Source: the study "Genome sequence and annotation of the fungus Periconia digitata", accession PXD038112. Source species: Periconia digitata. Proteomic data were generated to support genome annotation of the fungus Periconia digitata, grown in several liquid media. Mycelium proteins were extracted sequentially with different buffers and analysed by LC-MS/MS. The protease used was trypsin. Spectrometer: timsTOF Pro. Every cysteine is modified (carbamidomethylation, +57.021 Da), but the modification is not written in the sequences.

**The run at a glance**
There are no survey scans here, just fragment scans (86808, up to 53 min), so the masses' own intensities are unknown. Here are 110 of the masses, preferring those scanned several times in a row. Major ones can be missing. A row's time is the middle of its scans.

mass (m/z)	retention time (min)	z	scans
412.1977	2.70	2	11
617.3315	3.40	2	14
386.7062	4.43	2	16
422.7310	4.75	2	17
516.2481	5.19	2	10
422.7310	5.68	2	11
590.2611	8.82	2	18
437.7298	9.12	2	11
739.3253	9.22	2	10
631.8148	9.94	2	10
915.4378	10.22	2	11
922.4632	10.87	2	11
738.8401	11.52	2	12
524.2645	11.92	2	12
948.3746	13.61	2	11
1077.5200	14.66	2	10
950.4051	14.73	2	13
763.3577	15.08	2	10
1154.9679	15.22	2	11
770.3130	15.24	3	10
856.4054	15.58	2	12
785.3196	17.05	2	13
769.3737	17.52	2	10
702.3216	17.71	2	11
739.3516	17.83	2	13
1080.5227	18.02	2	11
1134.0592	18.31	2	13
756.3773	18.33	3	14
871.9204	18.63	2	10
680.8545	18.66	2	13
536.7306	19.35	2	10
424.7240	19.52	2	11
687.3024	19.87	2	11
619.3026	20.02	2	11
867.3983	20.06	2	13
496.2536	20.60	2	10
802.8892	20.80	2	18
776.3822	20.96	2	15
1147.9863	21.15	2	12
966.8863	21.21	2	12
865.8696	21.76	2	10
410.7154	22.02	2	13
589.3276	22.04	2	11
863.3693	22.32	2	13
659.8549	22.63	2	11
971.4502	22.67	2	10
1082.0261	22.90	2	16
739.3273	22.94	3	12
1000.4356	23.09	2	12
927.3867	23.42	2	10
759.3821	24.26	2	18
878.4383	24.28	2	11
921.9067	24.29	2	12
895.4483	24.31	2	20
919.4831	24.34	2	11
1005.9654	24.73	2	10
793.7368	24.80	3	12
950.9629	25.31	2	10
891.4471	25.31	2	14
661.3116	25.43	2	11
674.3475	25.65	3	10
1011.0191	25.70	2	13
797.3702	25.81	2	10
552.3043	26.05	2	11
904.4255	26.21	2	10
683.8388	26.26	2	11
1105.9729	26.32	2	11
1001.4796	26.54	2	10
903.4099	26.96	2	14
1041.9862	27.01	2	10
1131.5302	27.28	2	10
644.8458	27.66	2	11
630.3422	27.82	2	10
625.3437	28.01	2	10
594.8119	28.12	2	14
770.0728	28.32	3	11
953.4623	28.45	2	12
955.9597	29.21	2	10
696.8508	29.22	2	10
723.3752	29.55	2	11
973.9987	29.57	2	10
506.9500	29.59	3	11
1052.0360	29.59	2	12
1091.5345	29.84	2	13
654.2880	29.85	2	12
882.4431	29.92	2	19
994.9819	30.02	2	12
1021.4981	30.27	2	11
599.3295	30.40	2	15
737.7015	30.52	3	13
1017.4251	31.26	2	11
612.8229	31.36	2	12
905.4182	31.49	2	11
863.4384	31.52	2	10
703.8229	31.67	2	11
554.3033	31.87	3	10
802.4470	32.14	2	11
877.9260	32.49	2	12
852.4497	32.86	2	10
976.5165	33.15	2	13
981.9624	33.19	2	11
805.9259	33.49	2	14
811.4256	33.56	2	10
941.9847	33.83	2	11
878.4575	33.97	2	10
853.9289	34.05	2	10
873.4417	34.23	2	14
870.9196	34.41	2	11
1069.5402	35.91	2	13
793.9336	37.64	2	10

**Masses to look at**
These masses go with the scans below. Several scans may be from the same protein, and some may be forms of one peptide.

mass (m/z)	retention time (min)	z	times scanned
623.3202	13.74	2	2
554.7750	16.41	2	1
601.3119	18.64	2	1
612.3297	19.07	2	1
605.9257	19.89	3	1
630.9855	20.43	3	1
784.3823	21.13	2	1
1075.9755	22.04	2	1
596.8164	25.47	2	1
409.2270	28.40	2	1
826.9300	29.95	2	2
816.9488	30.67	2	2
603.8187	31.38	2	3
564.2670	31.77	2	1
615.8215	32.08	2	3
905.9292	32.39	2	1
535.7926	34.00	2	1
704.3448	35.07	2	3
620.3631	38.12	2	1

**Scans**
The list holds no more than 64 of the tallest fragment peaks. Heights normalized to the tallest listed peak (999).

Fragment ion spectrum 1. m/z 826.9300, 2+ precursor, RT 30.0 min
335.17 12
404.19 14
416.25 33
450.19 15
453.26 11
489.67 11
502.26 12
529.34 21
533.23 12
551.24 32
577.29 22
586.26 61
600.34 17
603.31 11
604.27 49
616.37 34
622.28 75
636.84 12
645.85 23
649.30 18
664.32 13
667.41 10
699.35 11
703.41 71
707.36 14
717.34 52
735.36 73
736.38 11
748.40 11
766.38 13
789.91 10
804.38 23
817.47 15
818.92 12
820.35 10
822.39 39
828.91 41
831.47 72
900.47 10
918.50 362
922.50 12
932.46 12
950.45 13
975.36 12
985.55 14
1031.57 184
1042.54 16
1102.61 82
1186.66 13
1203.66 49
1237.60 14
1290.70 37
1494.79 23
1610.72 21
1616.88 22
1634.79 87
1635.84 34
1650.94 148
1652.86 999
ID: GTGFSTAISQSSLQLR (prob. 99%)
From: Proline iminopeptidase (PDIGIT_LOCUS11913, A0A9W4XNU6)
Fragment matches: b5 = 450.19; y4 = 529.34; b6-18 = 533.23; b6 = 551.24; b7-18 = 604.27; y5 = 616.37; b7 = 622.28; y12-18^2 = 636.84; y12^2 = 645.85; y6 = 703.41; b8-18 = 717.34; b8 = 735.36; y15-17^2 = 789.91; b9-18 = 804.38; b9 = 822.39; y7 = 831.47; y8-18 = 900.47; y8 = 918.50; b10 = 950.45; y9 = 1031.57; y10 = 1102.61; y11 = 1203.66; b13 = 1237.60; y12 = 1290.70; y14 = 1494.79; precursor = 1652.86

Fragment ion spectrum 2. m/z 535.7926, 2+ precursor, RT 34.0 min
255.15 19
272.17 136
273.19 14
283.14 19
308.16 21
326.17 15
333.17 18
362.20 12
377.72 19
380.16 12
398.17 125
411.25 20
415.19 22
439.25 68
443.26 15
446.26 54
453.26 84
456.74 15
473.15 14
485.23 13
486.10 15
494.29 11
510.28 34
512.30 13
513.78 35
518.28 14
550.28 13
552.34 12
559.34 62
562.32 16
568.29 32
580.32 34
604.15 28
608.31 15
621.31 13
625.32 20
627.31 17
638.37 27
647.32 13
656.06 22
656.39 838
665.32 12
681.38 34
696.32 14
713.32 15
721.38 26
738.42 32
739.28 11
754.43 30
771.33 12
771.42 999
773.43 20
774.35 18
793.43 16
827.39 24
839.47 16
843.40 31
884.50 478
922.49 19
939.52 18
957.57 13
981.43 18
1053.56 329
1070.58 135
ID: WLDPLLEGK (prob. 99%)
From: Acyl-CoA dehydrogenase NM domain-like protein (PDIGIT_LOCUS6283, A0A9W4XLT6)
Fragment matches: a2 = 272.17; y3 = 333.17; b3 = 415.19; int. LDPL = 439.25; y4 = 446.26; int. PLLEG = 510.28; y5 = 559.34; b5 = 625.32; y6-18 = 638.37; y6 = 656.39; b6 = 738.42; y7 = 771.42; y8 = 884.50; precursor = 1070.58

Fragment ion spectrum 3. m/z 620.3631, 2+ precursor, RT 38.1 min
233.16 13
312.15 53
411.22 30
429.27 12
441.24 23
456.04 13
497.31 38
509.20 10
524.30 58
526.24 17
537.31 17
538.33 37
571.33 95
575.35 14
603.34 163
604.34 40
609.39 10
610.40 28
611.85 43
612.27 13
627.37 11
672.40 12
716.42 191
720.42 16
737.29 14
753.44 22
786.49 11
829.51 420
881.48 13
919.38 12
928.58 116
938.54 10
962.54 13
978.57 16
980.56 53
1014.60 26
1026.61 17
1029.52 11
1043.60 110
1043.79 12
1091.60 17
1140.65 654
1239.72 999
ID: VPDVLLTVLDR (prob. 99%)
From: Acyl-CoA dehydrogenase NM domain-like protein (PDIGIT_LOCUS6283, A0A9W4XLT6)
Fragment matches: b3 = 312.15; b4 = 411.22; b5 = 524.30; y5 = 603.34; precursor-17^2 = 611.85; y6 = 716.42; b7-18 = 720.42; y7 = 829.51; y8 = 928.58; y9 = 1043.60; y10 = 1140.65; precursor = 1239.72

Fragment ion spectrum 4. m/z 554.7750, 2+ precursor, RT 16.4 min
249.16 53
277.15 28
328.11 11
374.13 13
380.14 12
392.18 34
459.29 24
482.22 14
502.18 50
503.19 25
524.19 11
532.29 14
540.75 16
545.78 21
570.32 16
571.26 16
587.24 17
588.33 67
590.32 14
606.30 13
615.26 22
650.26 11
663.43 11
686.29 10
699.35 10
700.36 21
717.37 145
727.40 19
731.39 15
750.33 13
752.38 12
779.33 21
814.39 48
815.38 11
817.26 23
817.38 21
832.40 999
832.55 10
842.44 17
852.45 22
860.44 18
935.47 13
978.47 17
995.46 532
ID: LYDEEQLAK (prob. 99%)
From: Proline iminopeptidase (PDIGIT_LOCUS11913, A0A9W4XNU6)
Fragment matches: a2 = 249.16; b2 = 277.15; b3 = 392.18; y4 = 459.29; int. DEEQ = 502.18; precursor-18^2 = 545.78; y5-18 = 570.32; y5 = 588.33; b5 = 650.26; y6 = 717.37; y7-18 = 814.39; y7-17 = 815.38; y7 = 832.40; y8 = 995.46

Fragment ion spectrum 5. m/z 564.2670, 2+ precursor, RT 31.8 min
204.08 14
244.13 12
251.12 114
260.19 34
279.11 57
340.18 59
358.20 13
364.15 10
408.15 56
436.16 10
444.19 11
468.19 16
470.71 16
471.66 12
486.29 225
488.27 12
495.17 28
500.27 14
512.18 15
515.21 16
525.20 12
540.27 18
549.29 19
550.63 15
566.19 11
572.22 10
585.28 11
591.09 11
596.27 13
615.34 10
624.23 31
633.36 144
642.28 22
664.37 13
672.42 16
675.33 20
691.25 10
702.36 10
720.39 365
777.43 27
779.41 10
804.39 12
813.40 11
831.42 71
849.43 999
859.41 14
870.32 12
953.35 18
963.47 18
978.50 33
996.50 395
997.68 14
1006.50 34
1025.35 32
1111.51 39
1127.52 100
ID: MFESFPELK (prob. 99%)
From: Proline iminopeptidase (PDIGIT_LOCUS11913, A0A9W4XNU6)
Fragment matches: a2 = 251.12; y2 = 260.19; b2 = 279.11; int. PEL = 340.18; int. FES = 364.15; b3 = 408.15; y4 = 486.29; y5 = 633.36; y6 = 720.39; y7-18 = 831.42; y7 = 849.43; y8 = 996.50

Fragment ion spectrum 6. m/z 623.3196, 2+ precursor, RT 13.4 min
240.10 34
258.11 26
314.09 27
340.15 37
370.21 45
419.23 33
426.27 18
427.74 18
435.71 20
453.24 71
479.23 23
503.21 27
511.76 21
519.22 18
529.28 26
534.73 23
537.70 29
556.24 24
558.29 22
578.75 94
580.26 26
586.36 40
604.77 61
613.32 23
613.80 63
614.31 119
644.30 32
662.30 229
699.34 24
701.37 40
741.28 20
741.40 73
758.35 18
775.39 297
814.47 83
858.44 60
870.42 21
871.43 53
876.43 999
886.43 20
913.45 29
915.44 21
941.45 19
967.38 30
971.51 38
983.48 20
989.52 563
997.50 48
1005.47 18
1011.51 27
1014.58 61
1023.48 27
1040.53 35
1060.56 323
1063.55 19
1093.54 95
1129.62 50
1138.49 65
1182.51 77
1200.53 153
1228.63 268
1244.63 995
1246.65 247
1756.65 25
ID: NAAITIDQSNAK (prob. 99%)
From: Acyl-CoA dehydrogenase NM domain-like protein (PDIGIT_LOCUS6283, A0A9W4XLT6)
Fragment matches: b3-17 = 240.10; b4 = 370.21; b5-18 = 453.24; precursor-18^2 = 614.31; y6 = 662.30; y7 = 775.39; y8 = 876.43; y9-18 = 971.51; y9 = 989.52; y10 = 1060.56

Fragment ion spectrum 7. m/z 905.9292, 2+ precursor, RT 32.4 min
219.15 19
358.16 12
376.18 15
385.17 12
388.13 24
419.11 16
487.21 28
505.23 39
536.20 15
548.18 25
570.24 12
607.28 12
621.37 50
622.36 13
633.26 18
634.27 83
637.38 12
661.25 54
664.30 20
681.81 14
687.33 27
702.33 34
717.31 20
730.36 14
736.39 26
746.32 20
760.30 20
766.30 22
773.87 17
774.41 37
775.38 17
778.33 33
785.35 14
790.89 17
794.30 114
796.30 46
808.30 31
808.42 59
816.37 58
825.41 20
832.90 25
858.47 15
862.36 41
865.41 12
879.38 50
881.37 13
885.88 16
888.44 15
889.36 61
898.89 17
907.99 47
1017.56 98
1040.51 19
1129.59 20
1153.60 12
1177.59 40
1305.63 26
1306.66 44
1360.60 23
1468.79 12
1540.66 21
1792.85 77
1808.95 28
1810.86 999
ID: FVEEECIPADAVYLR (prob. 99%)
From: Acyl-CoA dehydrogenase NM domain-like protein (PDIGIT_LOCUS6283, A0A9W4XLT6)
Fragment matches: a2 = 219.15; b3 = 376.18; int. EEE = 388.13; b4-18 = 487.21; b4 = 505.23; y5 = 621.37; b5 = 634.27; y6 = 736.39; a6 = 766.30; b6 = 794.30; b7-18 = 889.36; y9 = 1017.56; y10 = 1177.59; b12 = 1360.60; precursor = 1810.86

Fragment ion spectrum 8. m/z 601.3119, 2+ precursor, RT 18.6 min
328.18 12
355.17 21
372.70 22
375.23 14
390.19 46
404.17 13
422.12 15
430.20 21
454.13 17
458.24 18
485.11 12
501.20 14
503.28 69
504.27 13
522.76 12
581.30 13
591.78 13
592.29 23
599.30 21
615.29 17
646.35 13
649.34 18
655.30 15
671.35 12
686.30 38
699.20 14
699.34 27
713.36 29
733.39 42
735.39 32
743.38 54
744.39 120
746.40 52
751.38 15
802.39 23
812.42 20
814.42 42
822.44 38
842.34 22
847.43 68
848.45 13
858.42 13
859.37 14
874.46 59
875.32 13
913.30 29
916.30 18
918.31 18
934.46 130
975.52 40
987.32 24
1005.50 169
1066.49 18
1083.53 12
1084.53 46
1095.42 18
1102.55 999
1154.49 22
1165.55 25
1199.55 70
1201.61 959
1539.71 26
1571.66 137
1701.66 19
ID: VPASNMVLGEGK (prob. 99%)
From: Acyl-CoA dehydrogenase NM domain-like protein (PDIGIT_LOCUS6283, A0A9W4XLT6)
Fragment matches: y4 = 390.19; int. NMVL = 458.24; y5 = 503.28; a7 = 671.35; b7 = 699.34; y7 = 733.39; b8 = 812.42; y8 = 847.43; y9 = 934.46; y10 = 1005.50; y11-18 = 1084.53; y11 = 1102.55; precursor = 1201.61

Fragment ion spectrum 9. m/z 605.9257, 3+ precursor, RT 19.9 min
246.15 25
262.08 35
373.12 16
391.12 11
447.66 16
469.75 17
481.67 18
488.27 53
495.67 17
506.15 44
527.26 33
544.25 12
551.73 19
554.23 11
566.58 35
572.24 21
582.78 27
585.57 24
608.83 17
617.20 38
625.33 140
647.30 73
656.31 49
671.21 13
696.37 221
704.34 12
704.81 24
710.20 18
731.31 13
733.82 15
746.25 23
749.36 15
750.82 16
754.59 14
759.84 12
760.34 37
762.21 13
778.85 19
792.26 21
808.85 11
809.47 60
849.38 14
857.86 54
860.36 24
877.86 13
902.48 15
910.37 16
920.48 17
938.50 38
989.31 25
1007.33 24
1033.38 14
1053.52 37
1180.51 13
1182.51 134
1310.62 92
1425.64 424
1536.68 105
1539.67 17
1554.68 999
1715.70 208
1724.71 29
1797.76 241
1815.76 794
ID: TCEDQEDEIAHLEAR (prob. 99%)
From: Mediator of RNA polymerase II transcription subunit 9 (MED9, A0A9W4UQF6)
Fragment matches: y2 = 246.15; b2 = 262.08; b3-18 = 373.12; b3 = 391.12; y8^2 = 469.75; y4 = 488.27; b4 = 506.15; y9^2 = 527.26; y14^3 = 572.24; y10-18^2 = 582.78; y5 = 625.33; y11-17^2 = 647.30; y6 = 696.37; y12-17^2 = 704.81; y14^2 = 857.86; y8-18 = 920.48; y8 = 938.50; b8-18 = 989.31; b8 = 1007.33; y9 = 1053.52; y11 = 1310.62; y12 = 1425.64; y13-18 = 1536.68; y13 = 1554.68; precursor = 1815.76

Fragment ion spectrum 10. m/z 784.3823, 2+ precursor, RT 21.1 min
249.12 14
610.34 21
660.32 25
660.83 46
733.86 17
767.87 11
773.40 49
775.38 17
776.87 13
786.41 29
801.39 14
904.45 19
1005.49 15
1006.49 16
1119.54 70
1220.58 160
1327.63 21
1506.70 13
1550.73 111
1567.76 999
ID: TFVTNTMYHNALR (prob. 99%)
From: Proline iminopeptidase (PDIGIT_LOCUS11913, A0A9W4XNU6)
Fragment matches: b2 = 249.12; y5 = 610.34; y11^2 = 660.32; y12^2 = 733.86; y6 = 773.40; precursor-18^2 = 775.38; y7 = 904.45; y8 = 1005.49; y8 13C = 1006.49; y9 = 1119.54; y10 = 1220.58; precursor = 1567.76

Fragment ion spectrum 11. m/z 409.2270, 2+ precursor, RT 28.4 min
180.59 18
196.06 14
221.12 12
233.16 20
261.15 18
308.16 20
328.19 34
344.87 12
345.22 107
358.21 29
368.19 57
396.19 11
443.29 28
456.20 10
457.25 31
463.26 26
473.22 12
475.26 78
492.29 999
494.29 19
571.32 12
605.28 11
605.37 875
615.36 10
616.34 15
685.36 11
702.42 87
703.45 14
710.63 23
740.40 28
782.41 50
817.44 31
ID: DPLFLGR (prob. 98%)
From: Acyl-CoA dehydrogenase NM domain-like protein (PDIGIT_LOCUS6283, A0A9W4XLT6)
Fragment matches: b3-18 = 308.16; y3 = 345.22; int. PLF = 358.21; y4-17 = 475.26; y4 = 492.29; y5 = 605.37; y6 = 702.42

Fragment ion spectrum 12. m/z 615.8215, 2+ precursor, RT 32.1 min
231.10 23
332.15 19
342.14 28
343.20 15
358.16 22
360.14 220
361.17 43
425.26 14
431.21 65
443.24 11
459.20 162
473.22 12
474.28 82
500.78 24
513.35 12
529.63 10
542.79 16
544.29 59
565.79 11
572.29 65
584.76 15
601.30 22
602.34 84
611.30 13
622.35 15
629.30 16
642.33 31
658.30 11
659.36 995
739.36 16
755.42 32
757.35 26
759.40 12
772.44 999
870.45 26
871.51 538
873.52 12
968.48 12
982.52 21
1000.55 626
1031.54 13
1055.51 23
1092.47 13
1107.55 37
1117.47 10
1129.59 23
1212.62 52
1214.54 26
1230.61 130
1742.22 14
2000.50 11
ID: TEEVLGQLWR (prob. 99%)
From: Proline iminopeptidase (PDIGIT_LOCUS11913, A0A9W4XNU6)
Fragment matches: b2 = 231.10; int. EEV = 358.16; b3 = 360.14; a4 = 431.21; b4 = 459.20; y3 = 474.28; y8^2 = 500.78; a5 = 544.29; b5 = 572.29; y4 = 602.34; b6-18 = 611.30; b6 = 629.30; y5-17 = 642.33; y5 = 659.36; y6 = 772.44; b8 = 870.45; y7 = 871.51; y8 = 1000.55; y9 = 1129.59

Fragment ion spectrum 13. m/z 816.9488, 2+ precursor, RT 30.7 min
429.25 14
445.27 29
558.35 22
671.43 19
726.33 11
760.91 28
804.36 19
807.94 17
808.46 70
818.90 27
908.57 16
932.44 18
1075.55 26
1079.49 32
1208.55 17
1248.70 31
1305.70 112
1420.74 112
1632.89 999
ID: IVDGPDEVHLLQLGK (prob. 99%)
From: Acyl-CoA dehydrogenase NM domain-like protein (PDIGIT_LOCUS6283, A0A9W4XLT6)
Fragment matches: y4 = 445.27; y5 = 558.35; y6 = 671.43; b7 = 726.33; precursor-18^2 = 807.94; b10 = 1075.55; y11 = 1248.70; y12 = 1305.70; y13 = 1420.74; precursor = 1632.89

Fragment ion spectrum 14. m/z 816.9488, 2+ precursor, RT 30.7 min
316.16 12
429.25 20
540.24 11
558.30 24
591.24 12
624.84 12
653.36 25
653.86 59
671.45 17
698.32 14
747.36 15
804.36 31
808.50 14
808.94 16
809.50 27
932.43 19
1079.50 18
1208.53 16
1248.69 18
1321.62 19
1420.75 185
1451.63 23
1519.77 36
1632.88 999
The same precursor as scan 13 and at about the same time. The peaks in common include that scan's y6, y11 and y13.
ID: IVDGPDEVHLLQLGK (prob. 90%)
From: Acyl-CoA dehydrogenase NM domain-like protein (PDIGIT_LOCUS6283, A0A9W4XLT6)
Fragment matches: y11^2 = 624.84; y12^2 = 653.36; y6 = 671.45; y7 = 808.50; y11 = 1248.69; y13 = 1420.75; precursor = 1632.88

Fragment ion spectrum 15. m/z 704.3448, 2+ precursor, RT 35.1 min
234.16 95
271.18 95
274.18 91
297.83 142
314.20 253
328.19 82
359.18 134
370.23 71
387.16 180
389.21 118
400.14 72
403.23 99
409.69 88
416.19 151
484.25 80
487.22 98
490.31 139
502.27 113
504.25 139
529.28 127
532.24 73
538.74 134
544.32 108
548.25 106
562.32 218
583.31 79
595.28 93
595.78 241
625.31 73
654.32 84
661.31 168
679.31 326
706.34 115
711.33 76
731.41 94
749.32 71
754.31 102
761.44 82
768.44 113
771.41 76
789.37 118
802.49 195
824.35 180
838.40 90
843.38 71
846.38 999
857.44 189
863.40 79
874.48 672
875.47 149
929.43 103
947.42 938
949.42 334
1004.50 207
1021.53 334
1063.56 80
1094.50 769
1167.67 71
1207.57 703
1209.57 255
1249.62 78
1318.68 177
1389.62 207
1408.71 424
ID: TVLFTGEMIYPH (prob. 99%)
From: Proline iminopeptidase (PDIGIT_LOCUS11913, A0A9W4XNU6)
Fragment matches: b3 = 314.20; y3 = 416.19; y4 = 529.28; y9-18^2 = 538.74; b5 = 562.32; y10-18^2 = 595.28; y6 = 789.37; y7 = 846.38; y8-18 = 929.43; y8 = 947.42; y9 = 1094.50; y10 = 1207.57

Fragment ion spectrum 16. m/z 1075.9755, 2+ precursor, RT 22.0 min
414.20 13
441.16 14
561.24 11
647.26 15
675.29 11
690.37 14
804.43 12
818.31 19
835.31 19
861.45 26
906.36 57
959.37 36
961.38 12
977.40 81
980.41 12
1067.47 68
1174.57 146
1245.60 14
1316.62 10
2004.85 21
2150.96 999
ID: TASEATNCAAPDTGNMEVIAK (prob. 90%)
From: Acyl-CoA dehydrogenase NM domain-like protein (PDIGIT_LOCUS6283, A0A9W4XLT6)
Fragment matches: b7 = 675.29; y7 = 804.43; b8-17 = 818.31; b8 = 835.31; y8 = 861.45; b9 = 906.36; b10-18 = 959.37; b10 = 977.40; precursor-17^2 = 1067.47; y11 = 1174.57; y12 = 1245.60; b20 = 2004.85; precursor = 2150.96

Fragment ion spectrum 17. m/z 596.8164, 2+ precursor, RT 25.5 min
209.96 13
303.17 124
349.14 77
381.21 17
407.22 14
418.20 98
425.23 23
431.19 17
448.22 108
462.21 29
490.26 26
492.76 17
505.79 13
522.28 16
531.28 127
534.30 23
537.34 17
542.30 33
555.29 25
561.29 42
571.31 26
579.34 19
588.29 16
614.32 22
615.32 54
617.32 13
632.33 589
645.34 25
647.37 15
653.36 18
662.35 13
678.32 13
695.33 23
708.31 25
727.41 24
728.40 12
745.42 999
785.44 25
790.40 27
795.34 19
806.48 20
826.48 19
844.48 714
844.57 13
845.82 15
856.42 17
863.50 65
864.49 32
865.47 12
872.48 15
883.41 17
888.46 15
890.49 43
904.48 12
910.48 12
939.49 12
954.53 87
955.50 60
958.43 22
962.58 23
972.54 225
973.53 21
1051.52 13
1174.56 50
ID: GYQVLTLDQR (prob. 99%)
From: Proline iminopeptidase (PDIGIT_LOCUS11913, A0A9W4XNU6)
Fragment matches: y2 = 303.17; b3 = 349.14; y3 = 418.20; b4-17 = 431.19; b4 = 448.22; y4 = 531.28; y5-18 = 614.32; y5 = 632.33; b6 = 662.35; y6-18 = 727.41; y6-17 = 728.40; y6 = 745.42; y7-18 = 826.48; y7 = 844.48; y8-18 = 954.53; y8 = 972.54

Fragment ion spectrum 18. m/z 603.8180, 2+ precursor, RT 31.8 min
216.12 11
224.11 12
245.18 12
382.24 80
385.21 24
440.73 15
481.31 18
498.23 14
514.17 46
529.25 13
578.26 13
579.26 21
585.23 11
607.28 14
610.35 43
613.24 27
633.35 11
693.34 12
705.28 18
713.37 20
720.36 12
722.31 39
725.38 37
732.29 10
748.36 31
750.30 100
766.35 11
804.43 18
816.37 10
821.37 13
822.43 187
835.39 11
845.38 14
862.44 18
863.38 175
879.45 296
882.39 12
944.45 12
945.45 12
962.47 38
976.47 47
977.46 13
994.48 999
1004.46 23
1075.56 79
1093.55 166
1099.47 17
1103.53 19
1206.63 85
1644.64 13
Relative to scan 13, this peptide measures about 426.26 Da lighter. The peaks in common include that scan's b10. Shifted by that mass: that scan's y6 to 245.18 (y2 here), y11 to 822.43 (y7 here), y12 to 879.45 (y8 here), y13 to 994.48 (y9 here).
ID: IVDGPDEVHLL (prob. 99%)
From: Acyl-CoA dehydrogenase NM domain-like protein (PDIGIT_LOCUS6283, A0A9W4XLT6)
Fragment matches: y2 = 245.18; y3 = 382.24; b4 = 385.21; y4 = 481.31; int. PDEVH = 578.26; y5 = 610.35; y6 = 725.38; y7-18 = 804.43; y7 = 822.43; y8 = 879.45; b9-18 = 944.45; b9-18 13C = 945.45; b9 = 962.47; y9-18 = 976.47; y9 = 994.48; b10 = 1075.56; y10 = 1093.55; precursor = 1206.63

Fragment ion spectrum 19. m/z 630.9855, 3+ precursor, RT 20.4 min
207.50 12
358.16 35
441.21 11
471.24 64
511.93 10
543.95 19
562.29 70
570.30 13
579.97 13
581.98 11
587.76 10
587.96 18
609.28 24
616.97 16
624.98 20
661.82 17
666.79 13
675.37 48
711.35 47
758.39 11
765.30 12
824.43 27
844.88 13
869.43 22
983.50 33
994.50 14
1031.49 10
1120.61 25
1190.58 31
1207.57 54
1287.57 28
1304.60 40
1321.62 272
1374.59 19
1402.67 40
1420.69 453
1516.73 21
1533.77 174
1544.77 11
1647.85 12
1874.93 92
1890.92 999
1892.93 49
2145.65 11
ID: (ac)-SDLLVNSHNGHLTASQR (prob. 90%)
From: Acyl-CoA dehydrogenase NM domain-like protein (PDIGIT_LOCUS6283, A0A9W4XLT6)
Fragment matches: b3 = 358.16; b4 = 471.24; y14^3 = 511.93; y5 = 562.29; b5 = 570.30; y16^3 = 587.96; precursor-18^3 = 624.98; y6 = 675.37; y14-18^2 = 758.39; y9 = 983.50; y11 = 1207.57; y12-17 = 1304.60; y12 = 1321.62; y13-18 = 1402.67; y13 = 1420.69; y14-17 = 1516.73; y14 = 1533.77; precursor = 1890.92

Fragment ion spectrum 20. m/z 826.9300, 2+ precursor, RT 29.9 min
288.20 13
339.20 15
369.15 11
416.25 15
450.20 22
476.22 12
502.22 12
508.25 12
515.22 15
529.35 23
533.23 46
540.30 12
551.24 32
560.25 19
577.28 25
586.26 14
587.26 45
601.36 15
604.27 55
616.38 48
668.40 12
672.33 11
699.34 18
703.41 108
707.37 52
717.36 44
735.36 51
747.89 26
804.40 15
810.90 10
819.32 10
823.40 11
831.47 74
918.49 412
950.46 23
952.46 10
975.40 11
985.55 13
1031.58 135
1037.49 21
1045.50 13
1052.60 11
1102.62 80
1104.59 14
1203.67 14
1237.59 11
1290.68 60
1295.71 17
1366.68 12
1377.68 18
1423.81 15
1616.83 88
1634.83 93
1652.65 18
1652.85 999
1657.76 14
Same precursor as scan 1 and at about the same time. The peaks in common include scan 1's y5, y6, y7, y8, y9, y10, y11 and y12.
ID: GTGFSTAISQSSLQLR (prob. 99%)
From: Proline iminopeptidase (PDIGIT_LOCUS11913, A0A9W4XNU6)
Fragment matches: y2 = 288.20; b5 = 450.20; y4 = 529.35; b6-18 = 533.23; b6 = 551.24; b7-18 = 604.27; y5 = 616.38; y6 = 703.41; a8 = 707.37; b8-18 = 717.36; b8 = 735.36; y14^2 = 747.89; b9-18 = 804.40; y7 = 831.47; y8 = 918.49; b10 = 950.46; y9 = 1031.58; b11 = 1037.49; y10 = 1102.62; y11 = 1203.67; b13 = 1237.59; y12 = 1290.68; precursor = 1652.85

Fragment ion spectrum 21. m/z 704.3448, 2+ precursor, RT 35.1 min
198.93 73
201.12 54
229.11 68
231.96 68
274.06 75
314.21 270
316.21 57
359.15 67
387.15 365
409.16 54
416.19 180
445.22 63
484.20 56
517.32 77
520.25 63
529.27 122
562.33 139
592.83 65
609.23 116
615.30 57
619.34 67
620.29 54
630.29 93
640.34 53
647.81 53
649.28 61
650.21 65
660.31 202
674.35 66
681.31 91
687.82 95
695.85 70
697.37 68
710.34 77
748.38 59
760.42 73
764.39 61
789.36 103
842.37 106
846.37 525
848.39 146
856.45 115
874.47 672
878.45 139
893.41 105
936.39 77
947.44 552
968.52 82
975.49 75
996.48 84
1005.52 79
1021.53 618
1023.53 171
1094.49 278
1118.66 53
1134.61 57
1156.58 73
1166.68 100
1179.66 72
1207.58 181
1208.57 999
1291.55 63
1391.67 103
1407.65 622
Same precursor as scan 15 and at about the same time. Recurring here: scan 15's b3, b5, y3, y6, y7, y8, y9 and y10.
ID: TVLFTGEMIYPH (prob. 99%)
From: Proline iminopeptidase (PDIGIT_LOCUS11913, A0A9W4XNU6)
Fragment matches: b3 = 314.21; y3 = 416.19; y4 = 529.27; b5 = 562.33; b6 = 619.34; y5 = 660.31; precursor-17^2 = 695.85; b7 = 748.38; y6 = 789.36; y7 = 846.37; y8 = 947.44; y9 = 1094.49; y10 = 1207.58

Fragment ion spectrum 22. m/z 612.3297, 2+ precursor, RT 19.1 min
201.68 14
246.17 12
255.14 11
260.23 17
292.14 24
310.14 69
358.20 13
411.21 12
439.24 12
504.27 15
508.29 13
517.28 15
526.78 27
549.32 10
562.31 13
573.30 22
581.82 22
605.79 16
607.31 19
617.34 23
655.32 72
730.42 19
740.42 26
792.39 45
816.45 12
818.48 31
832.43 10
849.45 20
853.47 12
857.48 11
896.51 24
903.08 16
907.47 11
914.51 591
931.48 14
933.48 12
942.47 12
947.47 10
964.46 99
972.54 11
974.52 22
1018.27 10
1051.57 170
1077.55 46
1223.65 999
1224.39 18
ID: TAHPSIIEDLK (prob. 99%)
From: Acyl-CoA dehydrogenase NM domain-like protein (PDIGIT_LOCUS6283, A0A9W4XLT6)
Fragment matches: b3-18 = 292.14; b3 = 310.14; y3-17 = 358.20; y4 = 504.27; y9-18^2 = 517.28; b6 = 607.31; y5 = 617.34; int. PSIIED = 655.32; y6 = 730.42; b8 = 849.45; y8-18 = 896.51; y8 = 914.51; b9 = 964.46; y9 = 1051.57; b10 = 1077.55; precursor = 1223.65

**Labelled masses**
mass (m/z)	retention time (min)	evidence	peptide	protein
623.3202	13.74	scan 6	NAAITIDQSNAK	Acyl-CoA dehydrogenase NM domain-like protein (A0A9W4XLT6)
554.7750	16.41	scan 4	LYDEEQLAK	Proline iminopeptidase (A0A9W4XNU6)
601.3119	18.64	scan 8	VPASNMVLGEGK	Acyl-CoA dehydrogenase NM domain-like protein (A0A9W4XLT6)
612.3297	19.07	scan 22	TAHPSIIEDLK	Acyl-CoA dehydrogenase NM domain-like protein (A0A9W4XLT6)
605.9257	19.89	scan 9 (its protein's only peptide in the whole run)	TCEDQEDEIAHLEAR	MED9 (rests on one peptide)
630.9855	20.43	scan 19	(ac)-SDLLVNSHNGHLTASQR	Acyl-CoA dehydrogenase NM domain-like protein (A0A9W4XLT6)
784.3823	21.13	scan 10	TFVTNTMYHNALR	Proline iminopeptidase (A0A9W4XNU6)
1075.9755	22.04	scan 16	TASEATNCAAPDTGNMEVIAK	Acyl-CoA dehydrogenase NM domain-like protein (A0A9W4XLT6)
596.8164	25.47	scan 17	GYQVLTLDQR	Proline iminopeptidase (A0A9W4XNU6)
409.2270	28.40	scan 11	DPLFLGR	Acyl-CoA dehydrogenase NM domain-like protein (A0A9W4XLT6)
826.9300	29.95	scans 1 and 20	GTGFSTAISQSSLQLR	Proline iminopeptidase (A0A9W4XNU6)
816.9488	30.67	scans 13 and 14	IVDGPDEVHLLQLGK	Acyl-CoA dehydrogenase NM domain-like protein (A0A9W4XLT6)
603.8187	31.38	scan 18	IVDGPDEVHLL	Acyl-CoA dehydrogenase NM domain-like protein (A0A9W4XLT6)
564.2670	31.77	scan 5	MFESFPELK	Proline iminopeptidase (A0A9W4XNU6)
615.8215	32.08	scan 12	TEEVLGQLWR	Proline iminopeptidase (A0A9W4XNU6)
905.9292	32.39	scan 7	FVEEECIPADAVYLR	Acyl-CoA dehydrogenase NM domain-like protein (A0A9W4XLT6)
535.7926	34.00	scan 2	WLDPLLEGK	Acyl-CoA dehydrogenase NM domain-like protein (A0A9W4XLT6)
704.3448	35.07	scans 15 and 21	TVLFTGEMIYPH	Proline iminopeptidase (A0A9W4XNU6)
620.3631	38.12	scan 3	VPDVLLTVLDR	Acyl-CoA dehydrogenase NM domain-like protein (A0A9W4XLT6)

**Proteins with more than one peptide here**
- Scans 1, 4, 5, 10, 12, 15, 17, 20 and 21: 7 peptides of Proline iminopeptidase (PDIGIT_LOCUS11913, A0A9W4XNU6). These scans cover residues 92-117, 362-382, 400-408, 441-453 and 456-465 of its 472 residues.
- Scans 2, 3, 6, 7, 8, 11, 13, 14, 16, 18, 19 and 22: 11 peptides of Acyl-CoA dehydrogenase NM domain-like protein (PDIGIT_LOCUS6283, A0A9W4XLT6). These scans cover residues 2-18, 41-55, 66-76, 117-137, 147-155, 263-274, 347-358, 371-381, 409-423 and 456-462 of its 471 residues.